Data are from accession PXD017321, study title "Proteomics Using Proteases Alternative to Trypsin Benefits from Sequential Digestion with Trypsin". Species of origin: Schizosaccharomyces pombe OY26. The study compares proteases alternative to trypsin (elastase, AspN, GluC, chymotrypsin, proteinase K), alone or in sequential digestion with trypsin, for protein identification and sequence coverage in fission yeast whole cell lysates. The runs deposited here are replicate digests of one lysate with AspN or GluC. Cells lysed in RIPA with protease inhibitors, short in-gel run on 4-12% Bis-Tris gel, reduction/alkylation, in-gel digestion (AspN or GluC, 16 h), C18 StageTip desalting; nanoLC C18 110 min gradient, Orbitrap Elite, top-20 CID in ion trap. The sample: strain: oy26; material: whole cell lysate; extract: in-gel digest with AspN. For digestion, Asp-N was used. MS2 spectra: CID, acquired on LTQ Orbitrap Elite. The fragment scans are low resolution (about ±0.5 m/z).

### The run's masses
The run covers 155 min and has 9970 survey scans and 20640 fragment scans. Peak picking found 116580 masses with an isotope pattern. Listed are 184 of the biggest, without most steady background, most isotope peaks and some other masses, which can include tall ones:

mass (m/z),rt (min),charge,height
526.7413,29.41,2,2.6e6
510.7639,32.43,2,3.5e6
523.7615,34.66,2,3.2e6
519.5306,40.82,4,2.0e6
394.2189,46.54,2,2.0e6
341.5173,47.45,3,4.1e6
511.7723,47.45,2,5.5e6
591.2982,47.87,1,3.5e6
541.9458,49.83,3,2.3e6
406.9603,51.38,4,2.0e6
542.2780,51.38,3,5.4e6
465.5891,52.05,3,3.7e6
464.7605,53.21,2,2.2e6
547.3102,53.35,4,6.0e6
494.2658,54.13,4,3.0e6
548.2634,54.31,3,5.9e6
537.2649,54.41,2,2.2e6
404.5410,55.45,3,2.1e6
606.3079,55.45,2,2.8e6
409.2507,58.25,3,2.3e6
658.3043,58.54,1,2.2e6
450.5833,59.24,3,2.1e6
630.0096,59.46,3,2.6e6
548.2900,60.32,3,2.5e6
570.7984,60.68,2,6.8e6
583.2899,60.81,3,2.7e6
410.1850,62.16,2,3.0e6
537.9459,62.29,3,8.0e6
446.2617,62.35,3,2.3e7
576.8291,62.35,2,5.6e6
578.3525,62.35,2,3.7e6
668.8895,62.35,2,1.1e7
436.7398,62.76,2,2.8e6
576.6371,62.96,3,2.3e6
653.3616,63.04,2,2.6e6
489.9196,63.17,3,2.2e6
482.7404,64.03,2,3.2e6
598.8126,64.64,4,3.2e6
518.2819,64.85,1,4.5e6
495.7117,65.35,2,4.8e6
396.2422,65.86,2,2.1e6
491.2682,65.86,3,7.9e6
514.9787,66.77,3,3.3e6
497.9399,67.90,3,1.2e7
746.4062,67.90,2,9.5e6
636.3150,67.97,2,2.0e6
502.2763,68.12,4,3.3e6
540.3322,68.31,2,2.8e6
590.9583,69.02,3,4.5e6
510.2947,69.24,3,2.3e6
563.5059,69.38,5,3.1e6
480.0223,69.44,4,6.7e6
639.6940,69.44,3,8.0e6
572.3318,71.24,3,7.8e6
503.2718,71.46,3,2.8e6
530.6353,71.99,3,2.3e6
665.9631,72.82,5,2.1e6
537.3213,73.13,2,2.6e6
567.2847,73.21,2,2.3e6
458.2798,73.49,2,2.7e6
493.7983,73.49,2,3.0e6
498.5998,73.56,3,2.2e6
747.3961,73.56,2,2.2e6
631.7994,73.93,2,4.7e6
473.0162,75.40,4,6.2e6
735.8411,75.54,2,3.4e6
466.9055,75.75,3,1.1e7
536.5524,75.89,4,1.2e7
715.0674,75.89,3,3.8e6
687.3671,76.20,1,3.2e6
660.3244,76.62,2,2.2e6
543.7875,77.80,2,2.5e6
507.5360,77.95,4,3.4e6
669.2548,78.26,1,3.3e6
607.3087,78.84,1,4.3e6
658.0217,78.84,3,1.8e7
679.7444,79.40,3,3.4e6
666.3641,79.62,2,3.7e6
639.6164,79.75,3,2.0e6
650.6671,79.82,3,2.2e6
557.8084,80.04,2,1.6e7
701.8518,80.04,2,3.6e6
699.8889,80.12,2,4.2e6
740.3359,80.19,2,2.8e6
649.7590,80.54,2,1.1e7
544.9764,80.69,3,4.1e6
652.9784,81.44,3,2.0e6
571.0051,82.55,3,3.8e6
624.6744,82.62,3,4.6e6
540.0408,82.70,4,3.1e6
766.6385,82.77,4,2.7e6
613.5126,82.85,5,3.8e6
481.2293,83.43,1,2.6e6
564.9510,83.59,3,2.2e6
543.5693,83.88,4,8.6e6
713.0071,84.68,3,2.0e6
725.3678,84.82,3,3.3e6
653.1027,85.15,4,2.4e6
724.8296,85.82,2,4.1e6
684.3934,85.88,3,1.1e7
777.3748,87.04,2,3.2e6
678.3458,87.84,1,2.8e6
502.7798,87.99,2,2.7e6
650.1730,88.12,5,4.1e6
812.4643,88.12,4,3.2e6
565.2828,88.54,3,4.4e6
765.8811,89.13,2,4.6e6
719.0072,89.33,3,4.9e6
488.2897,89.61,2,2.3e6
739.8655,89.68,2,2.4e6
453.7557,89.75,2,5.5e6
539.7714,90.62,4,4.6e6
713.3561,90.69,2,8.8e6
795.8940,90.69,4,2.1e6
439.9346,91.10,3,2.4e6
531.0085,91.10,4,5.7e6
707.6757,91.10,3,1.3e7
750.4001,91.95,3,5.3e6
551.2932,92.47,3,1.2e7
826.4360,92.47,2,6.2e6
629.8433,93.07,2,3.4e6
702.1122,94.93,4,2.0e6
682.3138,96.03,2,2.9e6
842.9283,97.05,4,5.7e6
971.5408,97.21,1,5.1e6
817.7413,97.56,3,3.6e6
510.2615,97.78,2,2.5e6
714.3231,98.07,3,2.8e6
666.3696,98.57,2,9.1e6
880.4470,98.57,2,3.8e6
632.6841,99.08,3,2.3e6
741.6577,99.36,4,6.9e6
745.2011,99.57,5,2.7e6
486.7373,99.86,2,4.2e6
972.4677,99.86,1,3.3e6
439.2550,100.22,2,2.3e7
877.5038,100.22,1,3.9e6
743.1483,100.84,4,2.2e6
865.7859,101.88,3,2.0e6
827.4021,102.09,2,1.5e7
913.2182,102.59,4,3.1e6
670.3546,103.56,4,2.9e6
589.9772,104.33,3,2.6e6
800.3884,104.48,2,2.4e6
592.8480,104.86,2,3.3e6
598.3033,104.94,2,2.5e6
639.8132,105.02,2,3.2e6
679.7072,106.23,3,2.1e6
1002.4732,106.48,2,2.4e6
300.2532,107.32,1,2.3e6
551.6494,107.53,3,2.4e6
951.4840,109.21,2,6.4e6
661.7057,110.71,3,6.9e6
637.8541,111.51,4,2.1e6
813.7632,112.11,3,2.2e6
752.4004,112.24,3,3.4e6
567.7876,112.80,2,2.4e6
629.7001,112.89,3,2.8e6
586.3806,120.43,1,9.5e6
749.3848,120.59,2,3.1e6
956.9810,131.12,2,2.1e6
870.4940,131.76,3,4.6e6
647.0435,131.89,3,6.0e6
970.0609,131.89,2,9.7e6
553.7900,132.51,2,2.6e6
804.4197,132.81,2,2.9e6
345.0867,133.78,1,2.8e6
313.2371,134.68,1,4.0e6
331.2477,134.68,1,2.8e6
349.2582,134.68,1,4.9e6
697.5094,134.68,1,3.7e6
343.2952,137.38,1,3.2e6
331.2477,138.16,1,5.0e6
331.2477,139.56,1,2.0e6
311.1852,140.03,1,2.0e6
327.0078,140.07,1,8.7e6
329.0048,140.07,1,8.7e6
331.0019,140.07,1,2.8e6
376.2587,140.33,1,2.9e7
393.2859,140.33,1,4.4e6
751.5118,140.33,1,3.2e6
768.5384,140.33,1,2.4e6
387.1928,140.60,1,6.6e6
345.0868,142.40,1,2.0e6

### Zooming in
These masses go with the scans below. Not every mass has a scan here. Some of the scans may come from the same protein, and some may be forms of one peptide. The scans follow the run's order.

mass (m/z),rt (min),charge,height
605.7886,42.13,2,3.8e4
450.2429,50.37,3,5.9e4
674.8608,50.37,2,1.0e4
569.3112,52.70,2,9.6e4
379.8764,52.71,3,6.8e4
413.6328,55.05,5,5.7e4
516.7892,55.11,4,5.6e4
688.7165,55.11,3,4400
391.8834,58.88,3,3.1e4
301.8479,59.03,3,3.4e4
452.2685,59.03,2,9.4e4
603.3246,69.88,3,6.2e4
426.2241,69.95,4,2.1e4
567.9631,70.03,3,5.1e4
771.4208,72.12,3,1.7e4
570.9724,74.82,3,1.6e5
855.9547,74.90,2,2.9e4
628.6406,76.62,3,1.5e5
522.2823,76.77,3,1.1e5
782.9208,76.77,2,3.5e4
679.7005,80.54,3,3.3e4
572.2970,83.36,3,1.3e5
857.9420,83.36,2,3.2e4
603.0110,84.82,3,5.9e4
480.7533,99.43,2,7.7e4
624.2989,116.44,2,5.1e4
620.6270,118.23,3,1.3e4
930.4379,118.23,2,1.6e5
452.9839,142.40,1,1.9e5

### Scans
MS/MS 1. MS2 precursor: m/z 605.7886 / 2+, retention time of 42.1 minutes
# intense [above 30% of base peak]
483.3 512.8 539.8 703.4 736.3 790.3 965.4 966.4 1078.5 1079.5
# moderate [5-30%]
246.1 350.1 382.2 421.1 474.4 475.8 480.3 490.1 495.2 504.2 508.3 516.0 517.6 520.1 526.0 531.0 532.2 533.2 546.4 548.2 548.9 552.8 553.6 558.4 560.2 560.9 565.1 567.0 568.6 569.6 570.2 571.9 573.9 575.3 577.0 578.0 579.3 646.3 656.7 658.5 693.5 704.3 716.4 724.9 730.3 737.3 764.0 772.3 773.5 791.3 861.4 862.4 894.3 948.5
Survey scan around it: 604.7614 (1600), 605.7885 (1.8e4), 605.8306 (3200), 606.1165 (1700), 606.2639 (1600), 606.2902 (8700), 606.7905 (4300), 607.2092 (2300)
Top hit: DAYASGNKSAIN
Match confidence: 0.99
Peak labels: 246.1 y2; 350.1 b3; 421.1 b4; 480.3 a5; 483.3 b10^2; 490.1 b5-H2O; 508.3 b5; 512.8 y10^2; 539.8 b11^2; 565.1 b6; 646.3 y6; 703.4 y7; 704.3 y7+i; 772.3 y8-H2O; 773.5 y8-H2O+i; 790.3 y8; 791.3 y8+i; 861.4 y9; 862.4 y9+i; 894.3 b9; 965.4 b10; 966.4 b10+i; 1078.5 b11; 1079.5 b11+i

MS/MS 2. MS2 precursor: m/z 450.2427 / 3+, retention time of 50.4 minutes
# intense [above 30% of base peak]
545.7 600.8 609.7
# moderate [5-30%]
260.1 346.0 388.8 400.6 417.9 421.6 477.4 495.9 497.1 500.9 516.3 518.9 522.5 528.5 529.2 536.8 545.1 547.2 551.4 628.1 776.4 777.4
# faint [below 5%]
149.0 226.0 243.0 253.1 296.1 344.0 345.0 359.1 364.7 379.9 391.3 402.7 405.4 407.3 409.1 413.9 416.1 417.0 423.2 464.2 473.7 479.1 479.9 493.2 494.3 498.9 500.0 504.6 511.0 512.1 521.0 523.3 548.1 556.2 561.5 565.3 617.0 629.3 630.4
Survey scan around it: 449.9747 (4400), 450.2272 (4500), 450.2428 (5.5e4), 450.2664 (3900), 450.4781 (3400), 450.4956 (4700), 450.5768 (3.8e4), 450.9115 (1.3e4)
Top hit: MQVTIPKSTSKE
Match confidence: 0.99
Peak labels: 260.1 b2; 359.1 b3; 388.8 y7^2; 464.2 y4; 495.9 y9^2; 545.7 y10^2; 551.4 y5; 609.7 y11^2; 776.4 y7; 777.4 y7+i

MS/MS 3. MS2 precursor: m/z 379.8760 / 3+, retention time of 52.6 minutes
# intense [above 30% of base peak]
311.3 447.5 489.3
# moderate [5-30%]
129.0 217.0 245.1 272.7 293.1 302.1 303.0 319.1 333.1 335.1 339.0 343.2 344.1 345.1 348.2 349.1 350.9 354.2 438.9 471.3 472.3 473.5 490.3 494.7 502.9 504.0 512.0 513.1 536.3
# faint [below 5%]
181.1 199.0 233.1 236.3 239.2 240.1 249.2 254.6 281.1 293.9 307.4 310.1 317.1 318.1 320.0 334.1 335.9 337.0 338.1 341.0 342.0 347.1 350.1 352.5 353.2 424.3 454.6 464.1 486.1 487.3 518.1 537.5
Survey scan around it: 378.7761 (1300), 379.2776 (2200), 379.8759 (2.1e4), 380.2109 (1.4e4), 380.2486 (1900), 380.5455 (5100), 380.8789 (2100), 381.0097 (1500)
Top hit: DEKYIQKTL
Match confidence: 0.99
Peak labels: 217.0 a2; 233.1 y2; 245.1 b2; 302.1 y5^2; 343.2 y3-H2O; 447.5 y7^2; 471.3 y4-H2O; 472.3 y4-NH3; 473.5 y4-NH3+i; 489.3 y4; 490.3 y4+i; 504.0 b8^2; 512.0 y8^2; 536.3 b4; 537.5 b4+i

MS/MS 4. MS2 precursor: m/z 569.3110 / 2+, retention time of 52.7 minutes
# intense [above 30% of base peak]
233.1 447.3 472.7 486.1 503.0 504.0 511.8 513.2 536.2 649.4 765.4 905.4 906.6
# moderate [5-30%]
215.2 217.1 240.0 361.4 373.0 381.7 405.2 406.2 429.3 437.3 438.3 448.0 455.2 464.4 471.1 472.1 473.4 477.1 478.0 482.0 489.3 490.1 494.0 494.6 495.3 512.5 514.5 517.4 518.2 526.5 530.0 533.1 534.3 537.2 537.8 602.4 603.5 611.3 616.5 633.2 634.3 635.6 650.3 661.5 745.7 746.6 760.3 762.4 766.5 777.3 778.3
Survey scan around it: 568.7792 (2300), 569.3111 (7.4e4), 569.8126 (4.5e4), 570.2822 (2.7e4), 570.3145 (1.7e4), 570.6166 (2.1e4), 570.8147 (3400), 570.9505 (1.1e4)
The same neutral mass as scan 3, at another charge and at about the same time. Recurring here: scan 3's b4, y2, y4, y7^2 and y8^2.
Top hit: DEKYIQKTL
Match confidence: 0.99
Peak labels: 217.1 a2; 233.1 y2; 373.0 b3; 447.3 y7^2; 489.3 y4; 490.1 y4+i; 511.8 y8^2; 518.2 b4-H2O; 536.2 b4; 537.2 b4+i; 602.4 y5; 603.5 y5+i; 649.4 b5; 760.3 b6-NH3; 765.4 y6; 766.5 y6+i; 777.3 b6; 778.3 b6+i; 905.4 b7; 906.6 b7+i

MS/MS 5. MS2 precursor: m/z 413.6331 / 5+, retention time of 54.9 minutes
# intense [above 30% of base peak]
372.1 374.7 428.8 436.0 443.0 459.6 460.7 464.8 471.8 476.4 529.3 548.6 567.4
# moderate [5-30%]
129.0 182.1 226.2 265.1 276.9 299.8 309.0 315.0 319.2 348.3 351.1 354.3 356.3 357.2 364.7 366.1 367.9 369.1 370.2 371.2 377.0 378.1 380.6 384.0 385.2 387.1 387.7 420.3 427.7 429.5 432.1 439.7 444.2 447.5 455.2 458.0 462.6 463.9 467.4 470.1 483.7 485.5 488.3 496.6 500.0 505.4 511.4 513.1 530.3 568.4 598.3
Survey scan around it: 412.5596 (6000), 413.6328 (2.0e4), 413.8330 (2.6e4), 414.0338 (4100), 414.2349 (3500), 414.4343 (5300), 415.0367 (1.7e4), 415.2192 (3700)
Top hit: DDKNRNLLPKNVKPIHY
Match confidence: 0.99
Peak labels: 182.1 y1; 319.2 y2; 372.1 b6^2; 428.8 b7^2; 432.1 y3; 455.2 b4-H2O; 485.5 b8^2; 500.0 y8^2; 529.3 y4; 530.3 y4+i; 548.6 y9^2

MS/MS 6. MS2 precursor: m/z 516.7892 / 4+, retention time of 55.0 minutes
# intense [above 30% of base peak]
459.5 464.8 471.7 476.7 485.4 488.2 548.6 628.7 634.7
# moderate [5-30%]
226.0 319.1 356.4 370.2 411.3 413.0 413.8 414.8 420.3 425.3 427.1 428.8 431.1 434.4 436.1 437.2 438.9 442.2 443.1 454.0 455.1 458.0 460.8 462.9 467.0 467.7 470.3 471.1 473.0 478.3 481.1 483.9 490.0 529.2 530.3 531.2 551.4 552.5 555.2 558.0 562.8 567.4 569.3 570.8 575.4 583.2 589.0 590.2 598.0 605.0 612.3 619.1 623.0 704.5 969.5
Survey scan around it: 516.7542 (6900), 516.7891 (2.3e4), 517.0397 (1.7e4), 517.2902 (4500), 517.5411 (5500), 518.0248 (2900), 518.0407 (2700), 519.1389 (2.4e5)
The same neutral mass as scan 5, at another charge and at about the same time. Shared peaks include that scan's b7^2, b8^2, y2, y4 and y9^2.
Top hit: DDKNRNLLPKNVKPIHY
Match confidence: 0.99
Peak labels: 319.1 y2; 428.8 b7^2; 455.1 b4-H2O; 485.4 b8^2; 529.2 y4; 530.3 y4+i; 548.6 y9^2; 598.0 b10^2; 605.0 y10^2; 612.3 b5-NH3 or y15^3; 628.7 b16^3; 704.5 b12^2; 969.5 b8

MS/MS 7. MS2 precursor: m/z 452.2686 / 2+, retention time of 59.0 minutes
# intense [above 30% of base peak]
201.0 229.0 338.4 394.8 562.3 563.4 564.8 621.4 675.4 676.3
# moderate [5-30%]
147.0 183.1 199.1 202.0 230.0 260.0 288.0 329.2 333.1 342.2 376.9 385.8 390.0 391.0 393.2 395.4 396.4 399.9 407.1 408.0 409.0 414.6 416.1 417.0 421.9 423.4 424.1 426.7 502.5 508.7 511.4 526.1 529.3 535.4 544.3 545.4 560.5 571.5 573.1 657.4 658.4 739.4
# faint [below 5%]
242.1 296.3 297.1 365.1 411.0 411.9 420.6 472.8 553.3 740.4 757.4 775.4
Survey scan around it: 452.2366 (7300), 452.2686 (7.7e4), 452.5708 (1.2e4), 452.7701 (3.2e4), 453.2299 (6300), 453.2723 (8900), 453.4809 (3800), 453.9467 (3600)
Top hit: DLIKTWK
Match confidence: 0.90
Peak labels: 147.0 y1; 201.0 a2; 229.0 b2; 333.1 y2; 338.4 y5^2; 342.2 b3; 394.8 y6^2; 416.1 y3-H2O; 544.3 y4-H2O; 545.4 y4-H2O+i; 553.3 b5-H2O; 562.3 y4; 563.4 y4+i; 571.5 b5; 657.4 y5-H2O; 675.4 y5; 676.3 y5+i; 739.4 b6-H2O; 757.4 b6

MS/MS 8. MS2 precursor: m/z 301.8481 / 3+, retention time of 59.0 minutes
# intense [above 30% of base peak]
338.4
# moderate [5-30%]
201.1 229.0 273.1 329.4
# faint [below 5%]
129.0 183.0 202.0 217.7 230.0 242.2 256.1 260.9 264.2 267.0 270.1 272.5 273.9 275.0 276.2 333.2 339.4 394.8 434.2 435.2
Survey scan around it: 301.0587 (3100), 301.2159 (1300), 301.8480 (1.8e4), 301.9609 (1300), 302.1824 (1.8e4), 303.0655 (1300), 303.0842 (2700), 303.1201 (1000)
The same neutral mass as scan 7, at another charge and at about the same time. Shared peaks include scan 7's b2, y5^2 and y6^2.
Top hit: DLIKTWK
Match confidence: 0.90
Peak labels: 201.1 a2; 229.0 b2; 329.4 y5-H2O^2; 338.4 y5^2; 394.8 y6^2; 434.2 y3; 435.2 y3+i

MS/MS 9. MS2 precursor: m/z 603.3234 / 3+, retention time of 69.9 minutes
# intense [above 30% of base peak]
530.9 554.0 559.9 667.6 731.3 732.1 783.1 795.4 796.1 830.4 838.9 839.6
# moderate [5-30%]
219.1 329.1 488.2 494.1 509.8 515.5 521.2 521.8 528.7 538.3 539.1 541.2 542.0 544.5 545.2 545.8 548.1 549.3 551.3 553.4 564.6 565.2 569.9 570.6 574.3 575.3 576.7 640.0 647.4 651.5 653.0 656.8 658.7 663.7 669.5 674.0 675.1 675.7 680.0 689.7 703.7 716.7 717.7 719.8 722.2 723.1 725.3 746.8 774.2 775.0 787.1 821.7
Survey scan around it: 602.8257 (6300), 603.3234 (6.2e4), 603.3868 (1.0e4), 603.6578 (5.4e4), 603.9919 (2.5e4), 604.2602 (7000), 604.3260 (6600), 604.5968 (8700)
Top hit: DKDTKLYERALQQSL
Match confidence: 0.99
Peak labels: 219.1 y2; 329.1 y3-H2O; 488.2 b12^3 or b8-H2O^2; 530.9 b13^3; 559.9 b14^3; 565.2 y14^3; 667.6 b11^2; 675.1 y11^2; 725.3 y12^2; 731.3 b12^2; 783.1 y13^2; 795.4 b13^2; 838.9 b14^2

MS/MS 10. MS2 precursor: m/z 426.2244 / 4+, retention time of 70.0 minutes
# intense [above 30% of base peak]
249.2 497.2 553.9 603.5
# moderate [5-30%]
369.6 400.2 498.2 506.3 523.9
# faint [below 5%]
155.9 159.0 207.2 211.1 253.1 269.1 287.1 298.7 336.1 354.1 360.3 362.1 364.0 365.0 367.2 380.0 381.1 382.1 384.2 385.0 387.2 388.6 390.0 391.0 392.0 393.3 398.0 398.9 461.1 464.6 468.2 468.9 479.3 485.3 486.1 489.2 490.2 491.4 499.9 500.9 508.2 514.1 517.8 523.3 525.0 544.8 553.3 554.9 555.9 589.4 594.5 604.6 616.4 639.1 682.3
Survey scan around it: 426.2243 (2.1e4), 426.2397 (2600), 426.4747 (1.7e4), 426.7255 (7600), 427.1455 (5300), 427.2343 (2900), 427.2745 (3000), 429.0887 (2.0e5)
Top hit: DALRSSHPIEVPIMH
Match confidence: 0.99
Peak labels: 155.9 y1; 249.2 y4^2; 287.1 y2; 369.6 b10^3; 400.2 y3; 489.2 b9^2; 497.2 y4; 498.2 y4+i; 506.3 y13^3; 553.9 b10^2; 603.5 b11^2

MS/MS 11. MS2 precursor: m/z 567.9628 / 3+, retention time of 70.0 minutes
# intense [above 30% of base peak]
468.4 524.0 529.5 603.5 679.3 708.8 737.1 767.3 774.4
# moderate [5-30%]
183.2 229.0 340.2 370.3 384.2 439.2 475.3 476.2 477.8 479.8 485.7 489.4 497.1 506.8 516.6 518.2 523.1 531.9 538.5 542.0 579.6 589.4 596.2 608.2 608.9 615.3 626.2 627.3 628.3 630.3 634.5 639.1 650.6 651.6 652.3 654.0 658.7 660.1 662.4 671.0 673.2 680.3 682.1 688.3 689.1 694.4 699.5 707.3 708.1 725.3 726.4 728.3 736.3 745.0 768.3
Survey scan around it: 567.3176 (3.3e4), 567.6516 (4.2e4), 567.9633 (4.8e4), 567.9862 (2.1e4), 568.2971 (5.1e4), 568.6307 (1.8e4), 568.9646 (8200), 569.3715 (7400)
Same neutral mass as scan 10, at another charge and at about the same time. Shared peaks include scan 10's b9^2, b11^2 and y4.
Top hit: DALRSSHPIEVPIMH
Match confidence: 0.99
Peak labels: 384.2 b7^2; 439.2 b4-NH3; 468.4 y8^2 or y12^3; 489.4 b9^2; 497.1 y4; 596.2 y5; 603.5 b11^2; 630.3 b6; 652.3 b12^2; 707.3 y6-H2O; 708.8 b13^2; 725.3 y6; 726.4 y6+i; 767.3 b7; 768.3 b7+i; 774.4 b14^2

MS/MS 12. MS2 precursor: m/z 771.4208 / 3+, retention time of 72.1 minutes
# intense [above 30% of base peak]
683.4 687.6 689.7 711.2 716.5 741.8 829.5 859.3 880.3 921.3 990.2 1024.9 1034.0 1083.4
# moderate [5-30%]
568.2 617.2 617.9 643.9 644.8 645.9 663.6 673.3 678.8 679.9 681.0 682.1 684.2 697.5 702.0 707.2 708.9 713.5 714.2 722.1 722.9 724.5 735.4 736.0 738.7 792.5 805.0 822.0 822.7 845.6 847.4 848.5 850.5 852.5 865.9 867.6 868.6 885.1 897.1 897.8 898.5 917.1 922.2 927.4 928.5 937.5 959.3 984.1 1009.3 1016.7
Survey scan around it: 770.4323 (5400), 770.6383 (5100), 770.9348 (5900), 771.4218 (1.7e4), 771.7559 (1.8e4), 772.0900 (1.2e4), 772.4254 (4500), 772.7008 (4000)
Top hit: DHLKKLSQIAVEKPDYLSVE
Match confidence: 0.90
Peak labels: 682.1 y12^2 or b12^2; 687.6 y18^3; 689.7 b18^3; 735.4 b6; 990.2 b17^2; 1034.0 b18^2; 1083.4 b19^2

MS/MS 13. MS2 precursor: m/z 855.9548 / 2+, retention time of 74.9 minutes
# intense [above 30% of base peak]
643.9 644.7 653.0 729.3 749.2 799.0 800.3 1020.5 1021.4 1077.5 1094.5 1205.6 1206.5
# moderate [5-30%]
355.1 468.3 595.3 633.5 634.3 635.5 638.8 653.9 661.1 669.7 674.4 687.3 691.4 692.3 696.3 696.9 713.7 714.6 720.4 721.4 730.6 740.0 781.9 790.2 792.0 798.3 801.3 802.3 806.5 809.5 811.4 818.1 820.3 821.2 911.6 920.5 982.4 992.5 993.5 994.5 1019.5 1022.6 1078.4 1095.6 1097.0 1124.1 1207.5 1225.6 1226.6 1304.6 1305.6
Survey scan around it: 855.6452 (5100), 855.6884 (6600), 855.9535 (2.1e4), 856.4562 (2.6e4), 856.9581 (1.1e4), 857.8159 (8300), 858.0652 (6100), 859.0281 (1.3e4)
Top hit: DVASLSRAGYGKVSSTL
Match confidence: 0.99
Peak labels: 355.1 b4-H2O; 634.3 y6; 653.0 b13^2; 691.4 y7; 729.3 b7; 740.0 b15^2 or y15-H2O^2; 749.2 y15^2; 800.3 b8; 801.3 b8+i; 982.4 y10; 992.5 a10; 1020.5 b10; 1021.4 b10+i; 1077.5 b11; 1078.4 b11+i; 1205.6 b12; 1206.5 b12+i; 1225.6 y12; 1226.6 y12+i; 1304.6 b13; 1305.6 b13+i

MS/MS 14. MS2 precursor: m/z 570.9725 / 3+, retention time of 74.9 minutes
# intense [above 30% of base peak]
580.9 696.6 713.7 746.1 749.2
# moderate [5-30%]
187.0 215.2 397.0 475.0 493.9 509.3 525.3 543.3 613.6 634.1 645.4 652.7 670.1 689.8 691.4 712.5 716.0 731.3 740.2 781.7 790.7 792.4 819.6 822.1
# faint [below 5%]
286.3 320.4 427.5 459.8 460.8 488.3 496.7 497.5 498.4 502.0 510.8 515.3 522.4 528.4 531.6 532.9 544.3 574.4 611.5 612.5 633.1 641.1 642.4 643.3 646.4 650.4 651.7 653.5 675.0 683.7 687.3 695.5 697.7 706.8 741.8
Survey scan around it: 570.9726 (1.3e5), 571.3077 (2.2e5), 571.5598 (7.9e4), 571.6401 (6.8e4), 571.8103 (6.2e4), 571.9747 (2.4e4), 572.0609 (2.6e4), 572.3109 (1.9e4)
Top hit: DVASLSRAGYGKVSSTL
Match confidence: 0.99
Peak labels: 187.0 a2 or b4^2; 215.2 b2 or y2-H2O; 286.3 b3; 613.6 y12^2; 670.1 y13^2; 691.4 y7; 696.6 b14^2; 713.7 y14^2; 731.3 b15-NH3^2 or b15-H2O^2; 740.2 b15^2 or y15-H2O^2; 749.2 y15^2; 790.7 b16^2

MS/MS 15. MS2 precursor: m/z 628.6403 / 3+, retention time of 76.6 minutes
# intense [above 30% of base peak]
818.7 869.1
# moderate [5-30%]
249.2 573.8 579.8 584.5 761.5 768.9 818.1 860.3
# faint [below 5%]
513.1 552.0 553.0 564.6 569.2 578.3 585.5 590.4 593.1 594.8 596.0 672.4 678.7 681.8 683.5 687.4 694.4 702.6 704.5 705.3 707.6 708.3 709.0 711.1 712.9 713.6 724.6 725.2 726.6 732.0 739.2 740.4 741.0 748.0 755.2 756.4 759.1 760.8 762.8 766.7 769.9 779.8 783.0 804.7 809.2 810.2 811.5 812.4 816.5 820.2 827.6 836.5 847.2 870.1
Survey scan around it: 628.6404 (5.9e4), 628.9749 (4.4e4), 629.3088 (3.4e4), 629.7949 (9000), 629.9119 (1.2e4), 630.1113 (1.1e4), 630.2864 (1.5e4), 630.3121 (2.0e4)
Top hit: DPYVRNSC[Carbamidomethyl]LRAFGVTE
Match confidence: 0.99
Peak labels: 249.2 y2; 579.8 b15^3; 584.5 y15-H2O^3; 705.3 y12^2; 740.4 b12^2; 761.5 y7-H2O; 768.9 b13^2; 818.7 b14^2; 860.3 b15-H2O^2 or b15-NH3^2; 869.1 b15^2

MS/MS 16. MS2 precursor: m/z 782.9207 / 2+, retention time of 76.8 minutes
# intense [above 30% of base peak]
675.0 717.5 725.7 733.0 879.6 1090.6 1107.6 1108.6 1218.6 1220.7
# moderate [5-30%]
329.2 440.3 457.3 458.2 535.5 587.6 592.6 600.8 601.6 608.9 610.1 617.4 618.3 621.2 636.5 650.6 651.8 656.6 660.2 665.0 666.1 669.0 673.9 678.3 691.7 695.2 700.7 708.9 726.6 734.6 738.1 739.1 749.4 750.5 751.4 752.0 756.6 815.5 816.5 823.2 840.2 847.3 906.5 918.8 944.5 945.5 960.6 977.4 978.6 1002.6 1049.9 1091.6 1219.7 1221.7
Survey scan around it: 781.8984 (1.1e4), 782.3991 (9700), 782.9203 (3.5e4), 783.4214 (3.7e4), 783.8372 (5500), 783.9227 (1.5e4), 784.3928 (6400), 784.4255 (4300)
Compared with scan 9, this peptide measures about 243.12 Da lighter. Shared peaks include that scan's y11^2 and y12^2. Moved by the same mass, divided by the ion's charge: scan 9's b14^2 to 717.5 (b12^2 here).
Top hit: DTKLYERALQQSL
Match confidence: 0.99
Peak labels: 329.2 y3-H2O; 440.3 b4-H2O; 457.3 y4-H2O; 458.2 b4; 621.2 b5; 675.0 y11^2; 717.5 b12^2; 725.7 y12^2; 815.5 y7; 816.5 y7+i; 906.5 b7; 944.5 y8; 945.5 y8+i; 977.4 b8; 1090.6 b9; 1091.6 b9+i; 1107.6 y9; 1108.6 y9+i; 1218.6 b10; 1219.7 b10+i; 1220.7 y10; 1221.7 y10+i

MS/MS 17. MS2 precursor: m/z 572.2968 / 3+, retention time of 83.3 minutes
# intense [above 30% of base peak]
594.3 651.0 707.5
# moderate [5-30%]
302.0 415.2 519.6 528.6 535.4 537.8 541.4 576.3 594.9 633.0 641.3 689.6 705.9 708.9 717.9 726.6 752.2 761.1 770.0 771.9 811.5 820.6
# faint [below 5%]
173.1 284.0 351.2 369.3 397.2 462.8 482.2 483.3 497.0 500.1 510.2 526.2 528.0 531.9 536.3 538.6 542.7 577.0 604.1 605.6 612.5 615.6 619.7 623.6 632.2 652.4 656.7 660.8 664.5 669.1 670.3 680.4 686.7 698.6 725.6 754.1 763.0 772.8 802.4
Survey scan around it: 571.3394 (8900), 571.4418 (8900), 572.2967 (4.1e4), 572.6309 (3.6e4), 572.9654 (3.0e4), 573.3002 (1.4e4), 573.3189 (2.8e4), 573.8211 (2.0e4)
Top hit: DGELLIEQHRFLSTG
Match confidence: 0.99
Peak labels: 173.1 b2; 284.0 b3-H2O; 302.0 b3; 415.2 b4; 510.2 b5-H2O; 537.8 y9^2; 594.3 y10^2; 641.3 b6; 651.0 y11^2; 680.4 y6; 707.5 y12^2; 726.6 b12^2; 761.1 b13-H2O^2; 770.0 b13^2; 771.9 y13^2; 811.5 b14-H2O^2; 820.6 b14^2

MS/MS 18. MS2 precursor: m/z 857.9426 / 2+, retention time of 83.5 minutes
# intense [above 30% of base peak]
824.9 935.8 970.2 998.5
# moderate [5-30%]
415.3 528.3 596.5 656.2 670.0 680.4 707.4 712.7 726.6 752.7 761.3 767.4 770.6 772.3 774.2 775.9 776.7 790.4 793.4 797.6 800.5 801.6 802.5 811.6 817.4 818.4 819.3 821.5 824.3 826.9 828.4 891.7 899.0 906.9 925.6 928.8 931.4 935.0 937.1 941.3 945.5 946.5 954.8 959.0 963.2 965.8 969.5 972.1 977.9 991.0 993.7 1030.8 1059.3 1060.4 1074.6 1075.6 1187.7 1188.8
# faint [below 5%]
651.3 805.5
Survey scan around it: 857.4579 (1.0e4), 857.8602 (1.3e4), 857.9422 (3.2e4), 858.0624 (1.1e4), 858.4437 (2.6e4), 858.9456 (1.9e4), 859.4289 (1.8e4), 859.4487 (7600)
Same neutral mass as scan 17, in a different charge state and at about the same time. The peaks in common include scan 17's b4, b12^2 and y6.
Top hit: DGELLIEQHRFLSTG
Match confidence: 0.99
Peak labels: 415.3 b4; 528.3 b5; 596.5 b10^2; 670.0 b11^2; 680.4 y6; 726.6 b12^2; 770.6 b7; 800.5 y14^2 or y7-NH3; 817.4 y7; 818.4 y7+i; 945.5 y8; 946.5 y8+i; 1074.6 y9; 1075.6 y9+i; 1187.7 y10; 1188.8 y10+i

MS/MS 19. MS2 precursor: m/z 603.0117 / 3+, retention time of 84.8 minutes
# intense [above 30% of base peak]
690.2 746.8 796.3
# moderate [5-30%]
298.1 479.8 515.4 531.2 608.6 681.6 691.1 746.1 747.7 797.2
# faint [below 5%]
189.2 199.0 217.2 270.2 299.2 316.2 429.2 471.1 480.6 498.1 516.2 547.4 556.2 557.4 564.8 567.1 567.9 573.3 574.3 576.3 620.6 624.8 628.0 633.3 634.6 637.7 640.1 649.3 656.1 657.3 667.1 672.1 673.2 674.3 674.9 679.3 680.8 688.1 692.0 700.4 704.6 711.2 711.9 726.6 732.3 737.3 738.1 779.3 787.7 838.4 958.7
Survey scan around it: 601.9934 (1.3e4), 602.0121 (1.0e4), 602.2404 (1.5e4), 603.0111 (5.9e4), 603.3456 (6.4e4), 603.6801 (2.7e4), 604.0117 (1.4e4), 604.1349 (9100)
Top hit: DTVIYWAPLKLKTMK
Match confidence: 0.99
Peak labels: 217.2 b2; 298.1 b3-H2O; 316.2 b3; 429.2 b4; 479.8 y8^2; 515.4 y9^2; 531.2 y13^3; 574.3 b5-H2O; 690.2 y11^2; 746.8 y12^2; 796.3 y13^2; 958.7 y8

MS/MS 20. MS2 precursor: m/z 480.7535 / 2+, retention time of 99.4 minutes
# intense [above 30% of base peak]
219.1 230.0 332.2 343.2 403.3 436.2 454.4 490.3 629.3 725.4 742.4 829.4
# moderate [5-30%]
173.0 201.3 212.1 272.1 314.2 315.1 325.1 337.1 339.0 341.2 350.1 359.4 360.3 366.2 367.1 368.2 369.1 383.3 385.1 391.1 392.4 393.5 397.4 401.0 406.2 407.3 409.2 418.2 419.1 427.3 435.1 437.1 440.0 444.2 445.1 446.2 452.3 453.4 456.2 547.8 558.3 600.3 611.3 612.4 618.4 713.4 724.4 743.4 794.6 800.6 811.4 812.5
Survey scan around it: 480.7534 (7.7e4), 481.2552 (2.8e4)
Top hit: DNLQSALSL
Match confidence: 0.99
Peak labels: 212.1 b2-H2O; 219.1 y2; 230.0 b2; 314.2 y3-H2O; 325.1 b3-H2O; 332.2 y3; 343.2 b3; 403.3 y4; 490.3 y5; 558.3 b5; 600.3 y6-H2O; 611.3 b6-H2O; 618.4 y6; 629.3 b6; 713.4 y7-H2O; 724.4 b7-H2O; 742.4 b7; 743.4 b7+i; 811.4 b8-H2O; 812.5 b8-H2O+i; 829.4 b8

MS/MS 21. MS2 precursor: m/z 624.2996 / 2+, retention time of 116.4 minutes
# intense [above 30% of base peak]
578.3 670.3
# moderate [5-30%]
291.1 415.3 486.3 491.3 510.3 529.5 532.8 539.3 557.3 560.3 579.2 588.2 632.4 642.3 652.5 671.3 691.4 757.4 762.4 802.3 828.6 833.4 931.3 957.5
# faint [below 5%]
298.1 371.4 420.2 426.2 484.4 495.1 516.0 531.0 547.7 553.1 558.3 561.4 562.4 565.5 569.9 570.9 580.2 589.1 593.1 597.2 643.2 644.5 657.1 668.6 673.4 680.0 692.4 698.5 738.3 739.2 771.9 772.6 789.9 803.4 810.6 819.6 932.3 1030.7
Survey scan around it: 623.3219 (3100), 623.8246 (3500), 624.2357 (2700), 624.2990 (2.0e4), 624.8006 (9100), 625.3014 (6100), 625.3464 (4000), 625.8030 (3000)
Top hit: DLWAALSAESGQ
Match confidence: 0.99
Peak labels: 291.1 y3; 415.3 b3; 420.2 y4; 486.3 b4; 491.3 y5; 539.3 b5-H2O; 557.3 b5; 558.3 b5+i; 560.3 y6-H2O; 578.3 y6; 579.2 y6+i; 670.3 b6; 671.3 b6+i; 673.4 y7-H2O; 691.4 y7; 692.4 y7+i; 757.4 b7; 762.4 y8; 828.6 b8; 833.4 y9; 957.5 b9

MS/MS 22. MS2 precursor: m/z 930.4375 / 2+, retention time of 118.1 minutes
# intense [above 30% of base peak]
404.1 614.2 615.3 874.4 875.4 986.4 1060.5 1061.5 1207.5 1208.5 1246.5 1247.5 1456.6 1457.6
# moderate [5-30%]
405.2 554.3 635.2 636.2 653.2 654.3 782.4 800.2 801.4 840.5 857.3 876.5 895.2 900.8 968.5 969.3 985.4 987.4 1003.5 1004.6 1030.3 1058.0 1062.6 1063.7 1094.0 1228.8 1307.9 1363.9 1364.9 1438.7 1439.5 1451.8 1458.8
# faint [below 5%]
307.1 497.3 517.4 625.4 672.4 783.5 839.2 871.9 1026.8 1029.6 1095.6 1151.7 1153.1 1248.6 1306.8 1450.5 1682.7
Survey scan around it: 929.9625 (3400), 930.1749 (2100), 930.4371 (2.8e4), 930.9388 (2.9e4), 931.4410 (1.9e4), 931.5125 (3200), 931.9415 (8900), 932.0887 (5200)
Top hit: DFFSGVFGEPYPLPKC[Carbamidomethyl]
Match confidence: 0.99
Peak labels: 307.1 y2; 404.1 y3; 405.2 y3+i; 497.3 b4; 517.4 y4; 554.3 b5; 614.2 y5; 615.3 y5+i; 635.2 b6-H2O; 653.2 b6; 654.3 b6+i; 782.4 b7-H2O; 783.5 b7-H2O+i; 800.2 b7; 839.2 b8-H2O; 857.3 b8; 874.4 y7; 985.4 y8-H2O; 986.4 b9; 987.4 b9+i; 1003.5 y8; 1060.5 y9; 1207.5 y10; 1246.5 b11; 1438.7 b13-H2O; 1439.5 b13-NH3; 1450.5 y13; 1456.6 b13

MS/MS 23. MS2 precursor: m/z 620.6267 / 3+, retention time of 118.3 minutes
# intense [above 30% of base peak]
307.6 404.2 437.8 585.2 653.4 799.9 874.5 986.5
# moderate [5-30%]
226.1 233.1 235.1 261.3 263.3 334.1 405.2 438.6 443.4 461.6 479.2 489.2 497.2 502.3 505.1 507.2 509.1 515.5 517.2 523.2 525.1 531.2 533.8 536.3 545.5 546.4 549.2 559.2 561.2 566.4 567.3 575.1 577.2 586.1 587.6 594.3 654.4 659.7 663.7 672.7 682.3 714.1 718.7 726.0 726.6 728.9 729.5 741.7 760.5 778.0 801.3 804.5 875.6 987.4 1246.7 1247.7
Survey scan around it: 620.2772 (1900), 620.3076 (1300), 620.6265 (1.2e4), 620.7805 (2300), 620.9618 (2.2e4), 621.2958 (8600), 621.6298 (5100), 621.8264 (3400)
The same neutral mass as scan 22, at another charge and at about the same time. The peaks in common include scan 22's b4, b6, b9, b11, y3, y4 and y7.
Top hit: DFFSGVFGEPYPLPKC[Carbamidomethyl]
Match confidence: 0.99
Peak labels: 235.1 a2; 263.3 b2; 307.6 y5^2 or y2; 404.2 y3; 405.2 y3+i; 437.8 y7^2; 479.2 b4-H2O; 497.2 b4; 502.3 y8^2; 517.2 y4; 531.2 y9^2; 536.3 b5-H2O; 653.4 b6; 654.4 b6+i; 672.7 b12^2; 682.3 y12^2; 726.0 y13^2; 728.9 b13^2; 760.5 y6-NH3; 874.5 y7; 875.6 y7+i; 986.5 b9; 987.4 b9+i; 1246.7 b11; 1247.7 b11+i

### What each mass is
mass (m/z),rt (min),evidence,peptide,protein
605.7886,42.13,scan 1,DAYASGNKSAIN,ape1
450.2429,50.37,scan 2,MQVTIPKSTSKE,ape1
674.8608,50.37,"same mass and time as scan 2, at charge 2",MQVTIPKSTSKE,ape1
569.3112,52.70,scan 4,DEKYIQKTL,ape1
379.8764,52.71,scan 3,DEKYIQKTL,ape1
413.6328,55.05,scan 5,DDKNRNLLPKNVKPIHY,ape1
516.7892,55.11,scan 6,DDKNRNLLPKNVKPIHY,ape1
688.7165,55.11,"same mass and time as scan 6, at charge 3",DDKNRNLLPKNVKPIHY,ape1
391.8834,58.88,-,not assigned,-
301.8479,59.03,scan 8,DLIKTWK,ape1
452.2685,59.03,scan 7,DLIKTWK,ape1
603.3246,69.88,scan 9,DKDTKLYERALQQSL,ape1
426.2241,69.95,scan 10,DALRSSHPIEVPIMH,ape1
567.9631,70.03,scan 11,DALRSSHPIEVPIMH,ape1
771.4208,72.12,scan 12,DHLKKLSQIAVEKPDYLSVE,ape1
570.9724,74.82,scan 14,DVASLSRAGYGKVSSTL,ape1
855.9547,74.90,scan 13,DVASLSRAGYGKVSSTL,ape1
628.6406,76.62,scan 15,DPYVRNSC[Carbamidomethyl]LRAFGVTE,ape1
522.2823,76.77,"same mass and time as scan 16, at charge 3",DTKLYERALQQSL,ape1
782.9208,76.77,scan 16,DTKLYERALQQSL,ape1
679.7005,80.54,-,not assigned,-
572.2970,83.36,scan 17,DGELLIEQHRFLSTG,ape1
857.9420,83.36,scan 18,DGELLIEQHRFLSTG,ape1
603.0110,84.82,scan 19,DTVIYWAPLKLKTMK,ape1
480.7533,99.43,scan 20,DNLQSALSL,ape1
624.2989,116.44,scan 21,DLWAALSAESGQ,ape1
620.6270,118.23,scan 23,DFFSGVFGEPYPLPKC[Carbamidomethyl],ape1
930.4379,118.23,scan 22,DFFSGVFGEPYPLPKC[Carbamidomethyl],ape1
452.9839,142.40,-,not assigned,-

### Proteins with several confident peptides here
- Scans 1, 2, 3, 4, 5, 6, 7, 8, 9, 10, 11, 12, 13, 14, 15, 16, 17, 18, 19, 20, 21, 22 and 23: 16 peptides of Aminopeptidase 1 (ape1, Q9USX1). These scans cover residues 1-29, 255-270, 366-389, 441-452, 477-491, 498-512, 558-577, 585-608, 696-707, 739-763 and 841-855 of its 882 residues.